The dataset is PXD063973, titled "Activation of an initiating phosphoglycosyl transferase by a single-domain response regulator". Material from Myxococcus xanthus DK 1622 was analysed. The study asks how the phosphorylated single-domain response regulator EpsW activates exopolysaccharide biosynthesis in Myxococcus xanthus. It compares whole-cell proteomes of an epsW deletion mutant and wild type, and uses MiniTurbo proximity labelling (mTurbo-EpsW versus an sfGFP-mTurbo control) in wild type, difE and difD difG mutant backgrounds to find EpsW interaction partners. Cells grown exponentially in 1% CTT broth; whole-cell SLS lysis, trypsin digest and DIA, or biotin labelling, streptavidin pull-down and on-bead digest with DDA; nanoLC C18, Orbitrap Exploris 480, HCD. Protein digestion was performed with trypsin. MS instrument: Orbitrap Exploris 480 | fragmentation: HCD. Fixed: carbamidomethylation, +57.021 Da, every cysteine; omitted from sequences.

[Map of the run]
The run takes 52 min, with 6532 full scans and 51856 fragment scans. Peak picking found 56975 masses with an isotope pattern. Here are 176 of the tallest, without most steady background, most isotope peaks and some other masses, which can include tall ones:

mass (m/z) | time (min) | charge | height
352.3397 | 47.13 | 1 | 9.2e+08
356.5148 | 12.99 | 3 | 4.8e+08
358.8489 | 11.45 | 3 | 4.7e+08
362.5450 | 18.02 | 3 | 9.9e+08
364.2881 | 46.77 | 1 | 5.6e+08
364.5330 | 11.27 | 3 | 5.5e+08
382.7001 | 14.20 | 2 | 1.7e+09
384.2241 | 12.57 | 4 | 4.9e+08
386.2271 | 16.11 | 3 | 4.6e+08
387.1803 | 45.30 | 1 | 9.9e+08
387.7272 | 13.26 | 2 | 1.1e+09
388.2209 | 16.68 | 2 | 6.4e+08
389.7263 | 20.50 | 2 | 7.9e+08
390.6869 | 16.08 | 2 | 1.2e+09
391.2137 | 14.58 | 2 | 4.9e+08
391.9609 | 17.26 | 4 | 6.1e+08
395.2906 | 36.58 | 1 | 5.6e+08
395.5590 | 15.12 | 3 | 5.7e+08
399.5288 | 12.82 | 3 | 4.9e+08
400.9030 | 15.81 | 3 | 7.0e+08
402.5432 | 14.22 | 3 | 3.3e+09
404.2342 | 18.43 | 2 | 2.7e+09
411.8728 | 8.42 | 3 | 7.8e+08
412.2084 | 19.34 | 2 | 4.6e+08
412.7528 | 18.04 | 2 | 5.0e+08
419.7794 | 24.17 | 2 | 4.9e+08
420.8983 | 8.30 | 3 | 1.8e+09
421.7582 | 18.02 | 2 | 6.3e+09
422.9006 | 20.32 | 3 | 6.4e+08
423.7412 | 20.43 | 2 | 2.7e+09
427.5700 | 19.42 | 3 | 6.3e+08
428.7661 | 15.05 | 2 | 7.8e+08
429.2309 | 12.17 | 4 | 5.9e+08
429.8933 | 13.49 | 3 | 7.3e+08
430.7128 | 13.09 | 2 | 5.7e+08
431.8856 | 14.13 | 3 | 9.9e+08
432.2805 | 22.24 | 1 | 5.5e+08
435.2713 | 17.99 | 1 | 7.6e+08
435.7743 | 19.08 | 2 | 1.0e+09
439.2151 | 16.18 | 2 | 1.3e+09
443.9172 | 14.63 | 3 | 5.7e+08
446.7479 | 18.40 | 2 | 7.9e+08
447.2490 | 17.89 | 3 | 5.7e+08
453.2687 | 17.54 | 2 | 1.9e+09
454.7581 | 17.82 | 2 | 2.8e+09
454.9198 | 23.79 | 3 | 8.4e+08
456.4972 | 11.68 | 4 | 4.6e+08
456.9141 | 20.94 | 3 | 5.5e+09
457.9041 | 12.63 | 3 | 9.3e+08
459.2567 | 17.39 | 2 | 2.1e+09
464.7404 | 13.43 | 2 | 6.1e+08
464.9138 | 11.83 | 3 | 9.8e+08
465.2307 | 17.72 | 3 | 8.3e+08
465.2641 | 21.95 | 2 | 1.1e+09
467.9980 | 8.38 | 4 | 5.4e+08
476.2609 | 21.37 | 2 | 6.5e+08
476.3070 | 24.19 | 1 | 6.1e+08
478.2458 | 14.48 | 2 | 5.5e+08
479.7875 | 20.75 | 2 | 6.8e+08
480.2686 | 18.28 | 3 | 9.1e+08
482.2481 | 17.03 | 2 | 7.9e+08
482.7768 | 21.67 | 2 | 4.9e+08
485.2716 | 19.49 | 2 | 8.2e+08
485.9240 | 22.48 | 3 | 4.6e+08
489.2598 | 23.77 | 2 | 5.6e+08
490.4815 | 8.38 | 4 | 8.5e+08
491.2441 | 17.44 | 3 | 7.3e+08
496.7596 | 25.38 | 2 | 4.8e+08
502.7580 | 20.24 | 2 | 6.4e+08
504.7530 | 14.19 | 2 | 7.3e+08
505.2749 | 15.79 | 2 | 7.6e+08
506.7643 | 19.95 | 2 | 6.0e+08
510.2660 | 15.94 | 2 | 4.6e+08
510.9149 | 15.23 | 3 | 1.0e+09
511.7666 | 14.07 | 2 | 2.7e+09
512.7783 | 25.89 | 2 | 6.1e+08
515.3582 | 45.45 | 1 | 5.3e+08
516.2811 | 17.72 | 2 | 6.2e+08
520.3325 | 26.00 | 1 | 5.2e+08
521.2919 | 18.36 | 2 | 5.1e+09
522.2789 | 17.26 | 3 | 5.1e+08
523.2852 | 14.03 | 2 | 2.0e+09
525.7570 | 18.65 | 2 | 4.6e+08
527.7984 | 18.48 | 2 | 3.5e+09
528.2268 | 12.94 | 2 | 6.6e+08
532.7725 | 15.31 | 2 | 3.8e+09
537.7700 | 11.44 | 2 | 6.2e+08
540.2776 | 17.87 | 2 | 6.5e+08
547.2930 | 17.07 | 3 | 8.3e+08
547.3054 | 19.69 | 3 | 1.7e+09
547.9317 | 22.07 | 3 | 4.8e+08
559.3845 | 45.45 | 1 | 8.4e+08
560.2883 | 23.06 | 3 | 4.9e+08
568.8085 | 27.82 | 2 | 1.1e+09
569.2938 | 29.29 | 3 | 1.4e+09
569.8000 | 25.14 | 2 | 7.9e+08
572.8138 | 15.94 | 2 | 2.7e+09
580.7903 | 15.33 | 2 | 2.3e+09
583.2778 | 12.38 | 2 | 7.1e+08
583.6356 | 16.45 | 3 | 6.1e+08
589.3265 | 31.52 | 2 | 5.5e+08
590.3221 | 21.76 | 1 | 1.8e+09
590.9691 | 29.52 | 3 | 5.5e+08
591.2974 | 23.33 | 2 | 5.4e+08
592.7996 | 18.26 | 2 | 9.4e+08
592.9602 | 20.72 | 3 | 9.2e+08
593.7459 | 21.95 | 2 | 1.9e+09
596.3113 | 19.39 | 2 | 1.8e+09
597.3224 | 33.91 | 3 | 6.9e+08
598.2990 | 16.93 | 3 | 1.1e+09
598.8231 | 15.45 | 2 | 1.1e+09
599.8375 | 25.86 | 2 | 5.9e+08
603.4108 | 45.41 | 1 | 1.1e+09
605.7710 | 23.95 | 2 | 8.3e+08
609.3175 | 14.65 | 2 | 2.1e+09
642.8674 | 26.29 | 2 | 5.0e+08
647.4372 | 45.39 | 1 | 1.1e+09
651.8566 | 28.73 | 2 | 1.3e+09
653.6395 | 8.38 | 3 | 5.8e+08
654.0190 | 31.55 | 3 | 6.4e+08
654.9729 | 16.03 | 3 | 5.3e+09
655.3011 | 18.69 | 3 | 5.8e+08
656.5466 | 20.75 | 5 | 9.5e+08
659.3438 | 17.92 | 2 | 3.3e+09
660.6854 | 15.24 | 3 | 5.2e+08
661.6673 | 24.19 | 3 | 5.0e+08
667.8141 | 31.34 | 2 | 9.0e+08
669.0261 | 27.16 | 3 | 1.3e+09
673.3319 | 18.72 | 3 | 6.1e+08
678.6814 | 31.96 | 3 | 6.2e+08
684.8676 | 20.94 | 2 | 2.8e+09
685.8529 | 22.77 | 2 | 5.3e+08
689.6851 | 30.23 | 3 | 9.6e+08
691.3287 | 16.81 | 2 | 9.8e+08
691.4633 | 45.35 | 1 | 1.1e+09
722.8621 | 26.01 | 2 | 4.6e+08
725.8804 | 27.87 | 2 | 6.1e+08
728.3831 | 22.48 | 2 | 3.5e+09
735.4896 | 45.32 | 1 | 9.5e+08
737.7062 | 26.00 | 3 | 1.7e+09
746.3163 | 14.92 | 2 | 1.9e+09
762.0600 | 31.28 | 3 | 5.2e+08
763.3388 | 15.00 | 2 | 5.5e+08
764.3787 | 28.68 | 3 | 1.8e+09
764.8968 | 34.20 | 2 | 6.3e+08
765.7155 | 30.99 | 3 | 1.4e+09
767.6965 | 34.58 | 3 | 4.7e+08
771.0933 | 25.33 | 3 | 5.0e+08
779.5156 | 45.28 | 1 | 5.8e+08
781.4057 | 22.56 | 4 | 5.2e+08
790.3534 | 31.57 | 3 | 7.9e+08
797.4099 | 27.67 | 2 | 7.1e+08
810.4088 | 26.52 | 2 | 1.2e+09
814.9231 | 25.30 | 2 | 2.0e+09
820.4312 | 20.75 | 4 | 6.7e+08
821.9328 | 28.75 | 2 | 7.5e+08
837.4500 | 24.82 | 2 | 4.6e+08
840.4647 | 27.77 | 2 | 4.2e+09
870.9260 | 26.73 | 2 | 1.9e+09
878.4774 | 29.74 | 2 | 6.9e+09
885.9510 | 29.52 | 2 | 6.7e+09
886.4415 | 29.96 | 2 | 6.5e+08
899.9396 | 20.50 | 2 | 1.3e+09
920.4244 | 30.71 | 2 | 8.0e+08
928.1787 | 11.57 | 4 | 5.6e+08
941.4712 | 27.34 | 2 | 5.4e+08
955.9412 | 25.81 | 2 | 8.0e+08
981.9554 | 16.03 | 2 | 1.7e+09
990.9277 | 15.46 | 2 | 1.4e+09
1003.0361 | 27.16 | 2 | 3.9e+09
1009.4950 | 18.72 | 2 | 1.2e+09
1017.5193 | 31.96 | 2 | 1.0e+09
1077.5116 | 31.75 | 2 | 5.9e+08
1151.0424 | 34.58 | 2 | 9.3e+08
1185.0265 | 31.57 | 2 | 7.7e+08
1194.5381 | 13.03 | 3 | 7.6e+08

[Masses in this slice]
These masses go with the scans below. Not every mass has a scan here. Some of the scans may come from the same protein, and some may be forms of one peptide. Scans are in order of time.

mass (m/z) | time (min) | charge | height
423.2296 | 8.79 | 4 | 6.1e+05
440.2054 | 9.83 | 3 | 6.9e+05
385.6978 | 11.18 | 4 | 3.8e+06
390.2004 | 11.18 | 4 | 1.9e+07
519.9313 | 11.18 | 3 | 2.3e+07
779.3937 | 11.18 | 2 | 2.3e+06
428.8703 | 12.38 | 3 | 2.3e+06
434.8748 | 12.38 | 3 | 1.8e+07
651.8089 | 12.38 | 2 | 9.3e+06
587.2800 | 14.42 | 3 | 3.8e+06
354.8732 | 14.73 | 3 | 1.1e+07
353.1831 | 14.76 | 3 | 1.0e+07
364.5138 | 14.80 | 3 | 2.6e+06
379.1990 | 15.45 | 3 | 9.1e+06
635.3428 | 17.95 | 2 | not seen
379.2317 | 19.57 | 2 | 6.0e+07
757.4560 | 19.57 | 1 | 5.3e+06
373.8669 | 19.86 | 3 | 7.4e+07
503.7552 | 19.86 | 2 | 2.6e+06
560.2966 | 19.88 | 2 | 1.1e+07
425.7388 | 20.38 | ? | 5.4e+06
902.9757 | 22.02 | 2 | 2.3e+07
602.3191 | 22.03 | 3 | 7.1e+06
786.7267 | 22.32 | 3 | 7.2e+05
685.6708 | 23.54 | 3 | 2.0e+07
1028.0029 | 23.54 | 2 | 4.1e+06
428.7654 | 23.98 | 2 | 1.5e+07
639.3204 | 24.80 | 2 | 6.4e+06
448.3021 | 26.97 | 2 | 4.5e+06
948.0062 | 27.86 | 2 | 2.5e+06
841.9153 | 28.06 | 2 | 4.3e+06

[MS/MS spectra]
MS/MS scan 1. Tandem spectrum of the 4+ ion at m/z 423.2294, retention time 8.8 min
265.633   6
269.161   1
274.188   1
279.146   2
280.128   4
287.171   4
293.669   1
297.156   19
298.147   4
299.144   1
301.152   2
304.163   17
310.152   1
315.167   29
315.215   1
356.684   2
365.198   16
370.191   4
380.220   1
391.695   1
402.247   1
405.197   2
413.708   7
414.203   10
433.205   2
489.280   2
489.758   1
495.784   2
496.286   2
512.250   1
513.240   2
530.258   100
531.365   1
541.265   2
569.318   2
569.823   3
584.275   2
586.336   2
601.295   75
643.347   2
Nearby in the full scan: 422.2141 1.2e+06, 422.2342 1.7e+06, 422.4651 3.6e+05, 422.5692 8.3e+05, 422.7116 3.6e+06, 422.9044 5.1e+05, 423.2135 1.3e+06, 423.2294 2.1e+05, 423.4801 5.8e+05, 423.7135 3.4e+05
Matched peaks: 274.188 y2 | 402.247 y3 | 489.280 y4 | 586.336 y5 | 293.669 y5(2+) | 489.758 y9(2+) | 643.347 y12(2+)
Match: GHPLLGHPHASPSQVR (confidence 0.90)
From: Polyketide synthase (MXAN_4292, Q1D4F6)

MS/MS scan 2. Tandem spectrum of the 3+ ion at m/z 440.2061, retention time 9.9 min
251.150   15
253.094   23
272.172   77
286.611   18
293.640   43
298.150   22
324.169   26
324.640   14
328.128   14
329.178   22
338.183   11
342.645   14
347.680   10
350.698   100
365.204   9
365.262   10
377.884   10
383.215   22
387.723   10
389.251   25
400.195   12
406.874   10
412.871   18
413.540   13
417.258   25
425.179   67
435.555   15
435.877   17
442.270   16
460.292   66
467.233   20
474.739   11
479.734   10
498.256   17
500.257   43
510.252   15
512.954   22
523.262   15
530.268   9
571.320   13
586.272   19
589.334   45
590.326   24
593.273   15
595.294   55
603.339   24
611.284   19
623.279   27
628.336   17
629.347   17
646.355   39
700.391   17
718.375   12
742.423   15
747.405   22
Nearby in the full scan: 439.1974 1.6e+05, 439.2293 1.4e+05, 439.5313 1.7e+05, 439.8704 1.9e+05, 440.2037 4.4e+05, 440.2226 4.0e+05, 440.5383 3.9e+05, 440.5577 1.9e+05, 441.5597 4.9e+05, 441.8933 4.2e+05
Matched peaks: 389.251 y3 | 460.292 y4 | 589.334 y5 | 646.355 y6 | 747.405 y7 | 253.094 b2 | 425.179 b4 | 286.611 b5(2+) | 571.320 y5-H2O | 628.336 y6-H2O | 365.204 y7-H2O(2+) | 328.128 b6-H2O(2+)
Match: HDTAM[Oxidation]TGEATLR (confidence 0.99)
From: Lon protease 2 (lon2, P36774)

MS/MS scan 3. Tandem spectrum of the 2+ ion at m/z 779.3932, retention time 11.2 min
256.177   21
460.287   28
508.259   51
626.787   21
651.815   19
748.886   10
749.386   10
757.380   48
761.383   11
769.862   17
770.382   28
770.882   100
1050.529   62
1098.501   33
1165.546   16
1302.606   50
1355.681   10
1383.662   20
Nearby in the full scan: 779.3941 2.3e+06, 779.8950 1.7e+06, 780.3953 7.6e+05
Matched peaks: 460.287 y4 | 1050.529 y10 | 1165.546 y11 | 1302.606 y12 | 651.815 y12(2+) | 256.177 b2 | 508.259 b4 | 1098.501 b10 | 1383.662 b13 | 626.787 b12-H2O(2+) | 770.382 p-H2O(2+) | 770.882 p-NH3(2+)
Match: VRHDTAMTGEATLR (confidence 0.90)
From: Lon protease 2 (lon2, P36774)

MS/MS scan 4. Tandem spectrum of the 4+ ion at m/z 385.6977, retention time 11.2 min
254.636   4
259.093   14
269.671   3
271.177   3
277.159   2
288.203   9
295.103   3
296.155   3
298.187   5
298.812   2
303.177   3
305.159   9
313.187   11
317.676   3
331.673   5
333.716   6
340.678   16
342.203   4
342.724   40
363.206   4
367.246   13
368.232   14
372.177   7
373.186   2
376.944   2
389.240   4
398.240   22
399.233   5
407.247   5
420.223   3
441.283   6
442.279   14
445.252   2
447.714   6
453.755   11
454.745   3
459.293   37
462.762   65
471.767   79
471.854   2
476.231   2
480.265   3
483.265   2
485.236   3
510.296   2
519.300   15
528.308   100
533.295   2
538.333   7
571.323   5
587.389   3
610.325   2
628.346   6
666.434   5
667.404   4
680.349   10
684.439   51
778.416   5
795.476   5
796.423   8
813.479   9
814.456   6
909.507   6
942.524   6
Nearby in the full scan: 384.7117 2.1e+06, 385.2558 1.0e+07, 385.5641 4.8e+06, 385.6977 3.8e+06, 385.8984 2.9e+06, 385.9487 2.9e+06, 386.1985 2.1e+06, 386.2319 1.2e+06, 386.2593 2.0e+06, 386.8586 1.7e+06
Matched peaks: 288.203 y2 | 442.279 y4 | 571.323 y5 | 628.346 y6 | 254.636 b4(2+) | 305.159 b5(2+) | 680.349 b6 | 340.678 b6(2+) | 485.236 b9(2+) | 271.177 y2-NH3 | 277.159 y5-H2O(2+) | 610.325 y6-H2O | 296.155 b5-H2O(2+) | 331.673 b6-H2O(2+) | 447.714 b8-H2O(2+) | 476.231 b9-H2O(2+)
Match: VRHDTAMTGEAT[Dehydrated]LR (confidence 0.35)
From: Lon protease 2 (lon2, P36774), if the peptide is right

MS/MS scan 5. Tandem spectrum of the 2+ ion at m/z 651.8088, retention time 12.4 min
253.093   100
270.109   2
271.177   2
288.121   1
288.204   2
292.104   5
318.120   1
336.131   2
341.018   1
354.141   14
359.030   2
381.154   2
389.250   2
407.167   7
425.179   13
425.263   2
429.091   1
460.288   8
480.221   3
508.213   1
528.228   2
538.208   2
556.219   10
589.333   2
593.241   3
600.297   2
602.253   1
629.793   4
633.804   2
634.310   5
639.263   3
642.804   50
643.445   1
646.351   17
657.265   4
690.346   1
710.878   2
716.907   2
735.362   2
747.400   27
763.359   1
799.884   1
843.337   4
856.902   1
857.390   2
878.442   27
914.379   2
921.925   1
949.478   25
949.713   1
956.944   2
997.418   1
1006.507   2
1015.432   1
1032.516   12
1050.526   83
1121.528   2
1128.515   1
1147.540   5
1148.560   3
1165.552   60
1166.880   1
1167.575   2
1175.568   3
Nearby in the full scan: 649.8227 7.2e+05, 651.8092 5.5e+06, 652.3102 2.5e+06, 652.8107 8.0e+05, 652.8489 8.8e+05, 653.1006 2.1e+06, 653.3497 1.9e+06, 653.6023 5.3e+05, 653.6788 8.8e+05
Compared with scan 2, the neutral mass is about 15.99 Da lighter. Shared peaks include that scan's b2, b4, y3, y4, y5, y6 and y7.
Matched peaks: 288.204 y2 | 389.250 y3 | 460.288 y4 | 589.333 y5 | 646.351 y6 | 747.400 y7 | 878.442 y8 | 949.478 y9 | 1050.526 y10 | 1165.552 y11 | 253.093 b2 | 354.141 b3 | 425.179 b4 | 556.219 b5 | 657.265 b6 | 843.337 b8 | 914.379 b9 | 508.213 b10(2+) | 1128.515 b11 | 271.177 y2-NH3 | 1032.516 y10-H2O | 1147.540 y11-H2O | 336.131 b3-H2O | 407.167 b4-H2O | 538.208 b5-H2O | 639.263 b6-H2O | 997.418 b10-H2O | 528.228 a5 | 642.804 p-H2O(2+) | 270.109 int DTA-H2O | 288.121 int DTA
Match: HDTAMTGEATLR (confidence 0.99)
From: Lon protease 2 (lon2, P36774)

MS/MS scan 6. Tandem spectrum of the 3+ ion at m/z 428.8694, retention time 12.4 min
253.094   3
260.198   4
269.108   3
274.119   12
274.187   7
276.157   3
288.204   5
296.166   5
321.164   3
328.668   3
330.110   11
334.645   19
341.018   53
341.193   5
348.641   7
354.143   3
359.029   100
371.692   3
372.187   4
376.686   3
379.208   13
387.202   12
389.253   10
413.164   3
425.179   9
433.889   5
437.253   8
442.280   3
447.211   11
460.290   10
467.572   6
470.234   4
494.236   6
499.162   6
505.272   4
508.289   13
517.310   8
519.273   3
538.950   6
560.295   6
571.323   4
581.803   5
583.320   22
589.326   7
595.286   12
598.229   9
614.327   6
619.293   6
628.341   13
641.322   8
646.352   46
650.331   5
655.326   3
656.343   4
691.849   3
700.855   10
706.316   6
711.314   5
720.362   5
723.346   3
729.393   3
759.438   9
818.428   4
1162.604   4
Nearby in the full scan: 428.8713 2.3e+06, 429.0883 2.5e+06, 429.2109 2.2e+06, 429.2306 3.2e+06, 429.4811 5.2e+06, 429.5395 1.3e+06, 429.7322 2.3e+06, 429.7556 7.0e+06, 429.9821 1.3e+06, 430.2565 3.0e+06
Relative to scan 5, the neutral mass is about 18.02 Da lighter. The peaks in common include scan 5's b2, b3, b4, y2, y3, y4, y5 and y6. Moved by the same mass: scan 5's y7 to 729.393.
Matched peaks: 288.204 y2 | 389.253 y3 | 460.290 y4 | 589.326 y5 | 646.352 y6 | 729.393 y7 | 253.094 b2 | 354.143 b3 | 425.179 b4 | 348.641 b7(2+) | 413.164 b8(2+) | 442.280 y4-H2O | 571.323 y5-H2O | 628.341 y6-H2O
Match: HDTAMT[Dehydrated]GEATLR (confidence 0.85)
From: Lon protease 2 (lon2, P36774)

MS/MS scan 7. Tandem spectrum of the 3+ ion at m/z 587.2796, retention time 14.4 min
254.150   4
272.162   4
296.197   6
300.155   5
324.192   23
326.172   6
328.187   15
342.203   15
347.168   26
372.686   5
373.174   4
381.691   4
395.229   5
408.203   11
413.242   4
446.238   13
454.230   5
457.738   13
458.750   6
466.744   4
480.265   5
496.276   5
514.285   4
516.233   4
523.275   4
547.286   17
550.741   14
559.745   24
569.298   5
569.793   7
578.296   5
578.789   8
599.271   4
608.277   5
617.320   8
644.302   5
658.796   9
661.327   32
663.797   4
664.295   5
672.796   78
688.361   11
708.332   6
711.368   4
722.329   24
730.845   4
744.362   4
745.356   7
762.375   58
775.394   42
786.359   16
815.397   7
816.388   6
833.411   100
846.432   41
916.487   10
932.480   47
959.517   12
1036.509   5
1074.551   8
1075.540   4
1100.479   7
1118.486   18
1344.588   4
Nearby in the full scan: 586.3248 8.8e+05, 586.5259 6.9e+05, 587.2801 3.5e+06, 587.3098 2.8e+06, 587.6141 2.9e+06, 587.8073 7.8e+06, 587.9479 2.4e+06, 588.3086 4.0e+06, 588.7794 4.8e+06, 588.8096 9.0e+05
Matched peaks: 516.233 b9(2+) | 1118.486 b10 | 559.745 b10(2+) | 608.277 b11(2+) | 1344.588 b12 | 672.796 b12(2+) | 722.329 b13(2+) | 786.359 b14(2+) | 300.155 y3-NH3 | 711.368 y7-H2O | 1100.479 b10-H2O | 550.741 b10-H2O(2+) | 599.271 b11-H2O(2+) | 663.797 b12-H2O(2+) | 326.172 int PEV | 454.230 int PEVQ | 664.295 b12-H2O(2+) 13C
Match: FRTHESDTGSPEVQVA (confidence 0.90)
From: Small ribosomal subunit protein uS15 (rpsO, Q1DAM2)

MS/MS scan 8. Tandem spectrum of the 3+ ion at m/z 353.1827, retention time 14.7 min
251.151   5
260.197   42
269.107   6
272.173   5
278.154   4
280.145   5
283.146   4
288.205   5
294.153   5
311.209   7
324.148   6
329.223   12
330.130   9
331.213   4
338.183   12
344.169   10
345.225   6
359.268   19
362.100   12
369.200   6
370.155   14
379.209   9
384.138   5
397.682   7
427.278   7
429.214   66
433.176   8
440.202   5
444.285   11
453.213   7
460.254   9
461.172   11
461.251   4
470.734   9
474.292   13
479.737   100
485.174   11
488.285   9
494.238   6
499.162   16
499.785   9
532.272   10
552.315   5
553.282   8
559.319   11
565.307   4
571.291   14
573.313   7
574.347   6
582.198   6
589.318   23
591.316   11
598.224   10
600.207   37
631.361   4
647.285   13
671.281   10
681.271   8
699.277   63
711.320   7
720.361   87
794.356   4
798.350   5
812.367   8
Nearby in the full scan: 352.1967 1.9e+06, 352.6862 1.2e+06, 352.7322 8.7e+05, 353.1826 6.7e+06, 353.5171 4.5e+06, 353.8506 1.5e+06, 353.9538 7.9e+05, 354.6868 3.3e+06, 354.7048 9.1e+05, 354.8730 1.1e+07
Matched peaks: 260.197 y2 | 359.268 y3 | 474.292 y4 | 589.318 y5 | 720.361 y6 | 429.214 y7(2+) | 479.737 y8(2+) | 338.183 b3 | 699.277 b6 | 798.350 b7 | 470.734 y8-H2O(2+) | 681.271 b6-H2O | 671.281 a6 | 269.107 int HM | 330.130 int DDV | 362.100 int MDD | 370.155 int THM | 461.172 int MDDV | 499.162 int HMDD
Match: VTHMDDVLK (confidence 0.99)
From: Lon protease 2 (lon2, P36774)

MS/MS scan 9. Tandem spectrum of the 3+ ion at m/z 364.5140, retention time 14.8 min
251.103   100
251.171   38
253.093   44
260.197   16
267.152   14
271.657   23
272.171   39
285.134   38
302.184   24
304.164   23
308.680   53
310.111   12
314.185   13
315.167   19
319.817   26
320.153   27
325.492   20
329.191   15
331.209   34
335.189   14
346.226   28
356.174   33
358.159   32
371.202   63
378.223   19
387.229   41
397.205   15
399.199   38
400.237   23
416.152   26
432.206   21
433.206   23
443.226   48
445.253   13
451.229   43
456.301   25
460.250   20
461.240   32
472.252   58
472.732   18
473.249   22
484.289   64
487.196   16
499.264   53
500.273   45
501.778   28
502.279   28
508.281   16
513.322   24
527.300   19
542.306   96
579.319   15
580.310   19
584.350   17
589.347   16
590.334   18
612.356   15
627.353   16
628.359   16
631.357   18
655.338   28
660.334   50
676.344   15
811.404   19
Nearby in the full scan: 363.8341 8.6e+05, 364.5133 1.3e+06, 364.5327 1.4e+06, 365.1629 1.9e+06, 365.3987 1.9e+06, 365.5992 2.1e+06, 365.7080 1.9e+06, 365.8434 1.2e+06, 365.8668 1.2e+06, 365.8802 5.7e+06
Matched peaks: 331.209 y3 | 460.250 y4 | 660.334 y6 | 399.199 y7(2+) | 472.732 y8(2+) | 432.206 b3 | 314.185 y3-NH3 | 443.226 y4-NH3 | 267.152 a2
Match: FFHAEEVGR (confidence 0.90)
From: non-specific serine/threonine protein kinase (MXAN_7149, Q1CWG1)

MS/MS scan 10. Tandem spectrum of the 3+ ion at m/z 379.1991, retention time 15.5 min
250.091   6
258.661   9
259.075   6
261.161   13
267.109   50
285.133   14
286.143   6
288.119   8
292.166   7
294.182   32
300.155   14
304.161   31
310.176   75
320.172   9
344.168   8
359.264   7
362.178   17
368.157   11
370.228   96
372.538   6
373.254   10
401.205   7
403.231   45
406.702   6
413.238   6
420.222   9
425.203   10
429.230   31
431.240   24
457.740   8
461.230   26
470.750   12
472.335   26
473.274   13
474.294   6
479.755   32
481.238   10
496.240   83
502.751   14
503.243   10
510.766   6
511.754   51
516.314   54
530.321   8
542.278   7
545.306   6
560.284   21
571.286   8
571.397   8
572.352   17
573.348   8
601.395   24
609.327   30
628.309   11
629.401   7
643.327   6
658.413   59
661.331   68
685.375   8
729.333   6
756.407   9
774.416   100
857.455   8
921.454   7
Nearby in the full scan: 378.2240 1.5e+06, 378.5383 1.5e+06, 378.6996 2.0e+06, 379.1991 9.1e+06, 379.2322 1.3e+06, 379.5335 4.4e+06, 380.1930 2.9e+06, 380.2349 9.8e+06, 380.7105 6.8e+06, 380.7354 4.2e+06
Matched peaks: 294.182 y2 | 431.240 y3 | 560.284 y4 | 661.331 y5 | 774.416 y6 | 921.454 y7 | 461.230 y7(2+) | 511.754 y8(2+) | 362.178 b3 | 542.278 y4-H2O | 643.327 y5-H2O | 756.407 y6-H2O | 857.455 y7-CH4SO | 429.230 y7-CH4SO(2+) | 479.755 y8-CH4SO(2+) | 502.751 y8-H2O(2+) | 503.243 y8-NH3(2+) | 344.168 b3-H2O | 368.157 int TEH | 481.238 int LTEH
Match: ITM[Oxidation]LTEHFK (confidence 0.99)
From: Small ribosomal subunit protein uS15 (rpsO, Q1DAM2)

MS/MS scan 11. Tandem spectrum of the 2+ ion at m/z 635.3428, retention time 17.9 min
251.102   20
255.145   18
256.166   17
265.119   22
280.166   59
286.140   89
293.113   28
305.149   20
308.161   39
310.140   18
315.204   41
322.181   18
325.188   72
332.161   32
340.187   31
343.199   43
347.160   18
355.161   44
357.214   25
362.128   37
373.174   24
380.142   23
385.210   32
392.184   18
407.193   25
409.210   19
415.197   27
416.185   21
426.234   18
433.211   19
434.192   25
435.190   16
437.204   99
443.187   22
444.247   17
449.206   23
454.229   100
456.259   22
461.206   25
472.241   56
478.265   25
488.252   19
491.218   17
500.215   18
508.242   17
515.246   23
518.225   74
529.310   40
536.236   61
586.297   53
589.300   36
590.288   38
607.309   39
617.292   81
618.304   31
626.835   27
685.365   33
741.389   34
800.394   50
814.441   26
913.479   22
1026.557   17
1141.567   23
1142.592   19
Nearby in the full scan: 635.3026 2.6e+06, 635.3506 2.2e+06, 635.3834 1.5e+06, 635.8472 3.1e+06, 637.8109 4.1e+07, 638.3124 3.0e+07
Matched peaks: 586.297 y5 | 685.365 y6 | 800.394 y7 | 913.479 y8 | 1026.557 y9 | 357.214 b3 | 392.184 y7-NH3(2+) | 340.187 b3-NH3 | 626.835 p-NH3(2+)
Match: KDLIDVPDQAR (confidence 0.90)
From: Lon protease 2 (lon2, P36774)

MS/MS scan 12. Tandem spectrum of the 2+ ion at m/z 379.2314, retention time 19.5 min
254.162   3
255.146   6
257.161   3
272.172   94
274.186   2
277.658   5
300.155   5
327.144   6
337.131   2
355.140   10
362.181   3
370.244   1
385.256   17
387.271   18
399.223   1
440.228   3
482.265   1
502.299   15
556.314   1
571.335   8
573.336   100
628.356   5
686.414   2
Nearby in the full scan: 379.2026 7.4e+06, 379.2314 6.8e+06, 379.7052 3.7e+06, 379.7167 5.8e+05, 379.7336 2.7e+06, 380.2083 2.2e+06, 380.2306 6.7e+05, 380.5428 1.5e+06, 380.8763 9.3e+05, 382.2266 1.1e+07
Matched peaks: 274.186 y2 | 387.271 y3 | 502.299 y4 | 573.336 y5 | 686.414 y6 | 257.161 y2-NH3 | 370.244 y3-NH3 | 556.314 y5-NH3 | 300.155 int IAD | 399.223 int ADLV
Match: AIADLVR (confidence 0.90)

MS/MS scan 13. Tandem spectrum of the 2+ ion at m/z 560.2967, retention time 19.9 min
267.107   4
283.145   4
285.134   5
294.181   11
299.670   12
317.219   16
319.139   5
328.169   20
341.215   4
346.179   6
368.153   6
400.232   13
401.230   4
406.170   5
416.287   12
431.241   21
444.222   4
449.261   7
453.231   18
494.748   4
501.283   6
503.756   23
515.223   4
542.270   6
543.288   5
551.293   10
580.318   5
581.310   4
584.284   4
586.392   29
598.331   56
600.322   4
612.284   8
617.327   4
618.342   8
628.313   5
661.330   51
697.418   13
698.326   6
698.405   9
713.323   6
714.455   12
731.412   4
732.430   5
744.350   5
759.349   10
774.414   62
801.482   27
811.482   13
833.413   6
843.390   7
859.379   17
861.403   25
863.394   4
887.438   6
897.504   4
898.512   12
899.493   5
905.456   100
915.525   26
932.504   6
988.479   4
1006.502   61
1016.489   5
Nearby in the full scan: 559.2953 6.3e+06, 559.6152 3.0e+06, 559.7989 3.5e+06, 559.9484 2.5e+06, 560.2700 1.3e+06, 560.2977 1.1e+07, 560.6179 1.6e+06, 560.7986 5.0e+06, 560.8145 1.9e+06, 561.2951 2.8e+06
Compared with scan 10, the neutral mass is about 16.00 Da lighter. The peaks in common include scan 10's y2, y3, y5 and y6. Moved by the same mass, divided by the ion's charge: scan 10's b3 to 346.179, y7 to 905.456, y7(2+) to 453.231, y8(2+) to 503.756.
Matched peaks: 294.181 y2 | 431.241 y3 | 661.330 y5 | 774.414 y6 | 905.456 y7 | 453.231 y7(2+) | 1006.502 y8 | 503.756 y8(2+) | 346.179 b3 | 542.270 y4-H2O | 887.438 y7-H2O | 444.222 y7-H2O(2+) | 494.748 y8-H2O(2+) | 328.169 b3-H2O | 551.293 p-H2O(2+) | 267.107 int EH | 285.134 int HF | 515.223 int TEHF
Match: ITMLTEHFK (confidence 0.99)
From: Small ribosomal subunit protein uS15 (rpsO, Q1DAM2)

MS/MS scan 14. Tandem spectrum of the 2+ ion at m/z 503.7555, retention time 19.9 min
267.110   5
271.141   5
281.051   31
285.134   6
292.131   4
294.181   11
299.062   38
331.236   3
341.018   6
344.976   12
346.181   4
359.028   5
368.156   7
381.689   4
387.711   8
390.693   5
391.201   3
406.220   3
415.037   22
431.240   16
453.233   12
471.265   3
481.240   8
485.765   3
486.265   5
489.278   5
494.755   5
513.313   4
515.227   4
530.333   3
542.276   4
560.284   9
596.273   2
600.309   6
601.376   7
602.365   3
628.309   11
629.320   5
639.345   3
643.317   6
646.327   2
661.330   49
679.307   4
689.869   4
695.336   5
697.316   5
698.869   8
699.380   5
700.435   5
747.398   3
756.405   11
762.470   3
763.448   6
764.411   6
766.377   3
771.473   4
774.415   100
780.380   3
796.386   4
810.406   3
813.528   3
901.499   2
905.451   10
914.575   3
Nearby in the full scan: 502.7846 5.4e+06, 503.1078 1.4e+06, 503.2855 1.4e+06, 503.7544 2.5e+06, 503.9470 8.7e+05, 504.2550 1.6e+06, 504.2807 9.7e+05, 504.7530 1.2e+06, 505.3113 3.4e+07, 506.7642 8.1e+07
Against scan 13, the neutral mass is about 113.08 Da lighter. The two peak together, so the shorter may have broken off the longer in the ion source. Shared peaks include scan 13's y2, y3, y5, y6, y7 and y7(2+).
Matched peaks: 294.181 y2 | 431.240 y3 | 560.284 y4 | 661.330 y5 | 774.415 y6 | 387.711 y6(2+) | 905.451 y7 | 453.233 y7(2+) | 346.181 b3 | 542.276 y4-H2O | 643.317 y5-H2O | 756.405 y6-H2O | 494.755 p-H2O(2+) | 267.110 int EH | 285.134 int HF | 368.156 int TEH | 481.240 int LTEH | 515.227 int TEHF
Match: TMLTEHFK (confidence 0.99)
From: Small ribosomal subunit protein uS15 (rpsO, Q1DAM2)

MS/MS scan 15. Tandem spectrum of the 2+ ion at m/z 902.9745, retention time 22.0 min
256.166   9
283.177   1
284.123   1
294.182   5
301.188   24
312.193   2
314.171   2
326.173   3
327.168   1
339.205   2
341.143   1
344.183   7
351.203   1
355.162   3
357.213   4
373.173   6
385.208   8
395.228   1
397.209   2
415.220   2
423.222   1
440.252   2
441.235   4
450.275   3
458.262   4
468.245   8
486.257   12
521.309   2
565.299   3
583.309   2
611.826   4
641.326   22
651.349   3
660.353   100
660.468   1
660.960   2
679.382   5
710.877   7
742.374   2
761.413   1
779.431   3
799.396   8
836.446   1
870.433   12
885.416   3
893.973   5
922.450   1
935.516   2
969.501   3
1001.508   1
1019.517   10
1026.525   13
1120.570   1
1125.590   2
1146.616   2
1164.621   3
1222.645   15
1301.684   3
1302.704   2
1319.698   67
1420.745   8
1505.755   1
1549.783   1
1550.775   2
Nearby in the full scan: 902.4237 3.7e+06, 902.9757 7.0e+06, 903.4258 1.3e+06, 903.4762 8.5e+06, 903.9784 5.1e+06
Matched peaks: 301.188 y3 | 641.326 y7 | 742.374 y8 | 799.396 y9 | 870.433 y10 | 969.501 y11 | 1026.525 y12 | 1125.590 y13 | 1222.645 y14 | 611.826 y14(2+) | 1319.698 y15 | 660.353 y15(2+) | 1420.745 y16 | 710.877 y16(2+) | 1549.783 y17 | 256.166 b3 | 385.208 b4 | 486.257 b5 | 583.309 b6 | 779.431 b8 | 836.446 b9 | 935.516 b10 | 1164.621 b13 | 283.177 y3-H2O | 1301.684 y15-H2O | 651.349 y15-H2O(2+) | 468.245 b5-H2O | 565.299 b6-H2O | 761.413 b8-H2O | 1146.616 b13-H2O | 357.213 a4 | 458.262 a5 | 893.973 p-H2O(2+) | 284.123 int GEP | 294.182 int PPV | 314.171 int ALE | 326.173 int LET-H2O | 327.168 int AGTP | 341.143 int PGGE | 344.183 int LET | 351.203 int PPVG | 395.228 int TPPV | 415.220 int ALET | 441.235 int LETP | 450.275 int PPVGV | 521.309 int PPVGVA | 1550.775 y17 13C
Match: AALETPPVGVAGTPGGEPGK (confidence 0.99)
From: Lon protease 2 (lon2, P36774)

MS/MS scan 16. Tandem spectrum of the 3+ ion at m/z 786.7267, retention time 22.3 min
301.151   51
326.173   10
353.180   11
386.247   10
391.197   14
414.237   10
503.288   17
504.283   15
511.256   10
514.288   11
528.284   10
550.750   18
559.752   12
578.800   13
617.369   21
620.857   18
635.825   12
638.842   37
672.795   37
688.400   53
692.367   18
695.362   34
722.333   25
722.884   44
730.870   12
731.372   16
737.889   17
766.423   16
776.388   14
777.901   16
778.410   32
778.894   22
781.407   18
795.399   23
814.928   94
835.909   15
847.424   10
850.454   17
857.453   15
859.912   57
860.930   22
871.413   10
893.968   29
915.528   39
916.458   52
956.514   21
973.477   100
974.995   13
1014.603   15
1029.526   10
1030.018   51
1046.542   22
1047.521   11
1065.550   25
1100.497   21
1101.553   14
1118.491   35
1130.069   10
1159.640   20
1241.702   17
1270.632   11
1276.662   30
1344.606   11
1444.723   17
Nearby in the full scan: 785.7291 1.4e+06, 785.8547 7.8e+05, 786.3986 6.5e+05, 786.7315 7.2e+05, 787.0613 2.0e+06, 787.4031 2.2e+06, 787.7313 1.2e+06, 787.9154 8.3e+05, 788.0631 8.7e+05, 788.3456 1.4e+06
Against scan 7, this peptide measures about 598.34 Da heavier. Shared peaks include that scan's b10, b10(2+), b12, b12(2+) and b13(2+).
Matched peaks: 391.197 y3 | 504.283 y4 | 617.369 y5 | 688.400 y6 | 915.528 y8 | 1014.603 y9 | 620.857 y11(2+) | 1118.491 b10 | 559.752 b10(2+) | 1344.606 b12 | 672.795 b12(2+) | 722.333 b13(2+) | 871.413 b16(2+) | 835.909 y16-NH3(2+) | 1100.497 b10-H2O | 550.750 b10-H2O(2+) | 326.173 int PEV
Match: FRTHESDTGSPEVQVALLSER (confidence 0.90)
From: Small ribosomal subunit protein uS15 (rpsO, Q1DAM2)

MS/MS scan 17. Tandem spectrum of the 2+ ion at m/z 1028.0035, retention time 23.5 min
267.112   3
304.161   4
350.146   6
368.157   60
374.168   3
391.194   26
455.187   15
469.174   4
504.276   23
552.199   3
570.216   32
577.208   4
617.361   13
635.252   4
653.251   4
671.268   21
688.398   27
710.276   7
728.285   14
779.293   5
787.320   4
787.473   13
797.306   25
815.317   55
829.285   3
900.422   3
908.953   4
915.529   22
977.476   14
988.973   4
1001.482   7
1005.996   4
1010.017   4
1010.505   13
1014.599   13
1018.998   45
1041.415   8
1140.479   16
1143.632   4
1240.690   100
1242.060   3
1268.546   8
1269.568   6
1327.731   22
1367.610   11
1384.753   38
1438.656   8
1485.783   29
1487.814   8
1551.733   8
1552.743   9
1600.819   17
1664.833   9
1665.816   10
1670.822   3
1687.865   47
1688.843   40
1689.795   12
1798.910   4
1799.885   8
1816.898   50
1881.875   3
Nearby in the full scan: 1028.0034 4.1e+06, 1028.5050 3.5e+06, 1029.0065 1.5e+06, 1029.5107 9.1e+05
Relative to scan 16, this peptide measures about 303.17 Da lighter. The peaks in common include that scan's y3, y4, y5, y6, y8 and y9. Moved by the same mass: scan 16's b10 to 815.317 (b8 here).
Matched peaks: 304.161 y2 | 391.194 y3 | 504.276 y4 | 617.361 y5 | 688.398 y6 | 787.473 y7 | 915.529 y8 | 1014.599 y9 | 1143.632 y10 | 1240.690 y11 | 1327.731 y12 | 1384.753 y13 | 1485.783 y14 | 1600.819 y15 | 1687.865 y16 | 1816.898 y17 | 908.953 y17(2+) | 977.476 y18(2+) | 368.157 b3 | 455.187 b4 | 570.216 b5 | 671.268 b6 | 728.285 b7 | 815.317 b8 | 1041.415 b10 | 1140.479 b11 | 1268.546 b12 | 1367.610 b13 | 1438.656 b14 | 1551.733 b15 | 1664.833 b16 | 374.168 y3-NH3 | 1670.822 y16-NH3 | 1798.910 y17-H2O | 1799.885 y17-NH3 | 350.146 b3-H2O | 552.199 b5-H2O | 653.251 b6-H2O | 710.276 b7-H2O | 797.306 b8-H2O | 787.320 a8 | 1018.998 p-H2O(2+) | 1552.743 b15 13C
Match: THESDTGSPEVQVALLSER (confidence 0.99)
From: Small ribosomal subunit protein uS15 (rpsO, Q1DAM2)

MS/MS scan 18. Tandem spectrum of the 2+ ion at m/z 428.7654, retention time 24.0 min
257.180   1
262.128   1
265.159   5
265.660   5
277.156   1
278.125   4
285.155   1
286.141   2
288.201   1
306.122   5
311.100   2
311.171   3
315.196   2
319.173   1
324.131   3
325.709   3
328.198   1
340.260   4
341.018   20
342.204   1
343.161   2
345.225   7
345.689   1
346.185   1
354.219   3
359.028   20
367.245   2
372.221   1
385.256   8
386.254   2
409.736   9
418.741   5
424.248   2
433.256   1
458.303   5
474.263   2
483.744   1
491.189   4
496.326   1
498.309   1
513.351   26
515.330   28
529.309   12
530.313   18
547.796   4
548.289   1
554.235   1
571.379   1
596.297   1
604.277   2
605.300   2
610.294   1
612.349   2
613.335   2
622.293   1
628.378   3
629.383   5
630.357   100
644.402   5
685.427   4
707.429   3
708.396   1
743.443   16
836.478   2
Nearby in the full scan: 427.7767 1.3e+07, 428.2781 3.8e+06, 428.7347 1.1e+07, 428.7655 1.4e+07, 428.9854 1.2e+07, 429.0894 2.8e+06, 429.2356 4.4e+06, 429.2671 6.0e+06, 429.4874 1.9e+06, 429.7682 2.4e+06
Matched peaks: 288.201 y2 | 345.225 y3 | 458.303 y4 | 515.330 y5 | 630.357 y6 | 743.443 y7 | 372.221 y7(2+) | 342.204 b3 | 328.198 y3-NH3 | 498.309 y5-NH3 | 612.349 y6-H2O | 613.335 y6-NH3 | 286.141 int IDG | 343.161 int DGLG
Match: LIDGLGIR (confidence 0.99)
From: Small ribosomal subunit protein uS15 (rpsO, Q1DAM2)

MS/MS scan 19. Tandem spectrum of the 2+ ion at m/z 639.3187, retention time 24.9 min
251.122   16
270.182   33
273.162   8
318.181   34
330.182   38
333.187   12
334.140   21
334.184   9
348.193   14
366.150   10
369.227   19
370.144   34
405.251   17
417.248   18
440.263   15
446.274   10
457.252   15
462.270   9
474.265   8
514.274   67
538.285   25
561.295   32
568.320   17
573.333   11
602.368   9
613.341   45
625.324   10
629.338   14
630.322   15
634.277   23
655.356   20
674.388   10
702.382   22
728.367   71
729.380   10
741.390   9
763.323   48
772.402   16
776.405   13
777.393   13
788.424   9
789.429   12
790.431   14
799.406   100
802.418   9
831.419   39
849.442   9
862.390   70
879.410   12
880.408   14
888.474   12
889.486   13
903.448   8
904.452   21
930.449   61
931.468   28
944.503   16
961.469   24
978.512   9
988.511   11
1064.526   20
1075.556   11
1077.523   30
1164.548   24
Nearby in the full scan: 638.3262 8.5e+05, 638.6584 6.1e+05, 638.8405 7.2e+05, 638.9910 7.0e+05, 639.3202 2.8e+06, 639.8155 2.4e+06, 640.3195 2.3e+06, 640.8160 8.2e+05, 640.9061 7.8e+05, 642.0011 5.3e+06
Matched peaks: 457.252 y4 | 514.274 y5 | 613.341 y6 | 728.367 y7 | 799.406 y8 | 930.449 y9 | 1077.523 y10 | 1164.548 y11 | 348.193 b3 | 330.182 b3-H2O | 366.150 int SFM
Match: LSFMADVGGPQR (confidence 0.99)
From: Response regulator (MXAN_5505, Q1D125)
Apparently also in the isolation window: KYIGYFPENFSQAPPR (3+), giving 369.227 y3 | 405.251 b3 | 440.263 y4 | 462.270 b4 | 568.320 y5 | 655.356 y6 | 772.402 b6 | 802.418 y7

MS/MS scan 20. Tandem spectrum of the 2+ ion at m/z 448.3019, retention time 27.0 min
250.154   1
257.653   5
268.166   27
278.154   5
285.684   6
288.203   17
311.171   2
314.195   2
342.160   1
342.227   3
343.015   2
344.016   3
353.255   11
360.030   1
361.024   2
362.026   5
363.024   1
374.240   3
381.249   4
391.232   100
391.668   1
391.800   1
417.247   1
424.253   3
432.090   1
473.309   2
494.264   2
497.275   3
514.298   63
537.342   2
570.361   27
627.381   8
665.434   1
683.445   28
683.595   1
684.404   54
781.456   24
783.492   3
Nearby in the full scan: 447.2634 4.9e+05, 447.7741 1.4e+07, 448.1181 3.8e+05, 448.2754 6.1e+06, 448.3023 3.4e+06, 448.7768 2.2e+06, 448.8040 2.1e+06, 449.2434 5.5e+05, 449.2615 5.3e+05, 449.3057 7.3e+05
Matched peaks: 374.240 y4 | 473.309 y5 | 570.361 y6 | 285.684 y6(2+) | 683.445 y7 | 342.227 y7(2+)
Match: LVLPVGGIK (confidence 0.99)
From: Lon protease 2 (lon2, P36774)

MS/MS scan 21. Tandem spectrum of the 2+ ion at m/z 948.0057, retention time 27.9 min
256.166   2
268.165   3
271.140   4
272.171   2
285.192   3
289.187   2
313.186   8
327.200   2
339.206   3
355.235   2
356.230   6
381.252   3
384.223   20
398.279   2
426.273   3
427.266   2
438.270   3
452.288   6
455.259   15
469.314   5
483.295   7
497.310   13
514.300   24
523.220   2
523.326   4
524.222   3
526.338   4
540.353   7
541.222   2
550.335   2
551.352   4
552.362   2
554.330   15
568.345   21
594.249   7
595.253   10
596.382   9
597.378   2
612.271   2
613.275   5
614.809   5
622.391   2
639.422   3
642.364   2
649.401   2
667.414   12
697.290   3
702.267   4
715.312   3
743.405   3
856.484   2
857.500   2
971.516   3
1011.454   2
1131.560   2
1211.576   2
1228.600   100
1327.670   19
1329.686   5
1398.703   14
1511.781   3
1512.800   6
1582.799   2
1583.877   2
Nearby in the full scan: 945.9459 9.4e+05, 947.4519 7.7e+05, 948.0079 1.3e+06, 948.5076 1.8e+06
Matched peaks: 289.187 y3 | 514.300 y5 | 642.364 y6 | 743.405 y7 | 856.484 y8 | 971.516 y9 | 1131.560 y10 | 1228.600 y11 | 614.809 y11(2+) | 1327.670 y12 | 1398.703 y13 | 1511.781 y14 | 313.186 b4 | 384.223 b5 | 497.310 b6 | 568.345 b7 | 667.414 b8 | 1211.576 y11-NH3 | 550.335 b7-H2O | 649.401 b8-H2O | 285.192 a4 | 356.230 a5 | 469.314 a6 | 540.353 a7 | 639.422 a8 | 256.166 int AAL | 268.165 int AVP | 271.140 int QAA | 327.200 int AALA | 355.235 int ALAV | 381.252 int LAVP | 715.312 int PCDLTQ
Match: ALGAALAVPCDLTQPQAAK (confidence 0.99)
From: Oxidoreductase, short chain dehydrogenase/reductase family (MXAN_0915, Q1DDU7)

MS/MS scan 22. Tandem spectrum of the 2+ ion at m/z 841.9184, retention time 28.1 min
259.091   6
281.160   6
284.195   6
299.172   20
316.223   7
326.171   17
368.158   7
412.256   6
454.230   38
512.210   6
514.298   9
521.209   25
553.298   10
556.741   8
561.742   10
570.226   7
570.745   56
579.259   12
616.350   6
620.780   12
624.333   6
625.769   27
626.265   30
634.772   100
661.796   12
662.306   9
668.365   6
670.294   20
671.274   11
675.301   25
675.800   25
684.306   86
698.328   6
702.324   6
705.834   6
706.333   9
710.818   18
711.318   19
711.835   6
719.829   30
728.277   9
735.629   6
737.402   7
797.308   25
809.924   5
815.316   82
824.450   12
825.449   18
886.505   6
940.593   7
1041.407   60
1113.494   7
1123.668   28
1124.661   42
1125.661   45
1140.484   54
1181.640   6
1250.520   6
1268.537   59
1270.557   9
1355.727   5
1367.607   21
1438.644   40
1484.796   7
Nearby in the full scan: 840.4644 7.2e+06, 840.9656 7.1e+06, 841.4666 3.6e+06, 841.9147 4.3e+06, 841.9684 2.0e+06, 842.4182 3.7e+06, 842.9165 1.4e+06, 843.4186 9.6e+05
Against scan 17, this peptide measures about 372.17 Da lighter. Recurring here: that scan's b3, b7, b8, b10, b11, b12, b13 and b14. Shifted by that mass: that scan's y6 to 316.223 (y3 here).
Matched peaks: 316.223 y3 | 368.158 b3 | 728.277 b7 | 815.316 b8 | 1041.407 b10 | 521.209 b10(2+) | 1140.484 b11 | 570.745 b11(2+) | 1268.537 b12 | 634.772 b12(2+) | 1367.607 b13 | 684.306 b13(2+) | 1438.644 b14 | 719.829 b14(2+) | 797.308 b8-H2O | 512.210 b10-H2O(2+) | 561.742 b11-H2O(2+) | 1250.520 b12-H2O | 625.769 b12-H2O(2+) | 626.265 b12-NH3(2+) | 675.301 b13-H2O(2+) | 675.800 b13-NH3(2+) | 710.818 b14-H2O(2+) | 711.318 b14-NH3(2+) | 284.195 int VAL | 299.172 int QVA | 326.171 int PEV | 412.256 int QVAL | 454.230 int PEVQ | 553.298 int PEVQV | 624.333 int PEVQVA
Match: THESDTGSPEVQVALL (confidence 0.99)
From: Small ribosomal subunit protein uS15 (rpsO, Q1DAM2)

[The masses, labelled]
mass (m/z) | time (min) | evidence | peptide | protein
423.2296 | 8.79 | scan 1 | GHPLLGHPHASPSQVR | Polyketide synthase (Q1D4F6)
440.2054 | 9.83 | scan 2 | HDTAM[Oxidation]TGEATLR | lon2
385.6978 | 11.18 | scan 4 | VRHDTAMTGEAT[Dehydrated]LR (only a guess) | lon2, if the peptide is right
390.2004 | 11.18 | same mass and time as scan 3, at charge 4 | VRHDTAMTGEATLR | lon2
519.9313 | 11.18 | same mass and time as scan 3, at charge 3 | VRHDTAMTGEATLR | lon2
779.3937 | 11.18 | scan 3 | VRHDTAMTGEATLR | lon2
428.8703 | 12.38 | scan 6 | HDTAMT[Dehydrated]GEATLR | lon2
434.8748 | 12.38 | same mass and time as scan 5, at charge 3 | HDTAMTGEATLR | lon2
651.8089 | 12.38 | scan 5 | HDTAMTGEATLR | lon2
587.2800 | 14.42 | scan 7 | FRTHESDTGSPEVQVA | rpsO
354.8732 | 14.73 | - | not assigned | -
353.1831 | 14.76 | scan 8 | VTHMDDVLK | lon2
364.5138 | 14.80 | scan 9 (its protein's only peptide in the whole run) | FFHAEEVGR | non-specific serine/threonine protein kinase (Q1CWG1) (rests on one peptide)
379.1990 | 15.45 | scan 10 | ITM[Oxidation]LTEHFK | rpsO
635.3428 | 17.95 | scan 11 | KDLIDVPDQAR | lon2
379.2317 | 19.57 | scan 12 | AIADLVR | -
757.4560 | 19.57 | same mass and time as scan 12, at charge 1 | AIADLVR | -
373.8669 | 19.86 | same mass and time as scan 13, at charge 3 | ITMLTEHFK | rpsO
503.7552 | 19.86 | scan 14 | TMLTEHFK | rpsO
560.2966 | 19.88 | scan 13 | ITMLTEHFK | rpsO
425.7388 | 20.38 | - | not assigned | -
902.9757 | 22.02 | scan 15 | AALETPPVGVAGTPGGEPGK | lon2
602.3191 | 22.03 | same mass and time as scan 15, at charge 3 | AALETPPVGVAGTPGGEPGK | lon2
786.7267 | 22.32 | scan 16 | FRTHESDTGSPEVQVALLSER | rpsO
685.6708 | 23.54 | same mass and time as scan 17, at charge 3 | THESDTGSPEVQVALLSER | rpsO
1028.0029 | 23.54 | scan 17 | THESDTGSPEVQVALLSER | rpsO
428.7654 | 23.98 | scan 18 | LIDGLGIR | rpsO
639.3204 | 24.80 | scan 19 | LSFMADVGGPQR | Response regulator (Q1D125)
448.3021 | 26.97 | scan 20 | LVLPVGGIK | lon2
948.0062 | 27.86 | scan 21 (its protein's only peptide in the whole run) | ALGAALAVPCDLTQPQAAK | Oxidoreductase, short chain dehydrogenase/reductase family (Q1DDU7) (rests on one peptide)
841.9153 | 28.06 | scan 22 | THESDTGSPEVQVALL | rpsO

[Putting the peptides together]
- Scans 2, 3, 5, 6, 8, 11, 15 and 20: 6 peptides of Lon protease 2 (lon2, P36774). These scans cover residues 720-733, 735-743, 765-775 and 783-811 of its 827 residues. Scan 4 may belong here too.
- Scans 7, 10, 13, 14, 16, 17, 18 and 22: 7 peptides of Small ribosomal subunit protein uS15 (rpsO, Q1DAM2). These scans cover residues 15-44 and 81-88 of its 89 residues.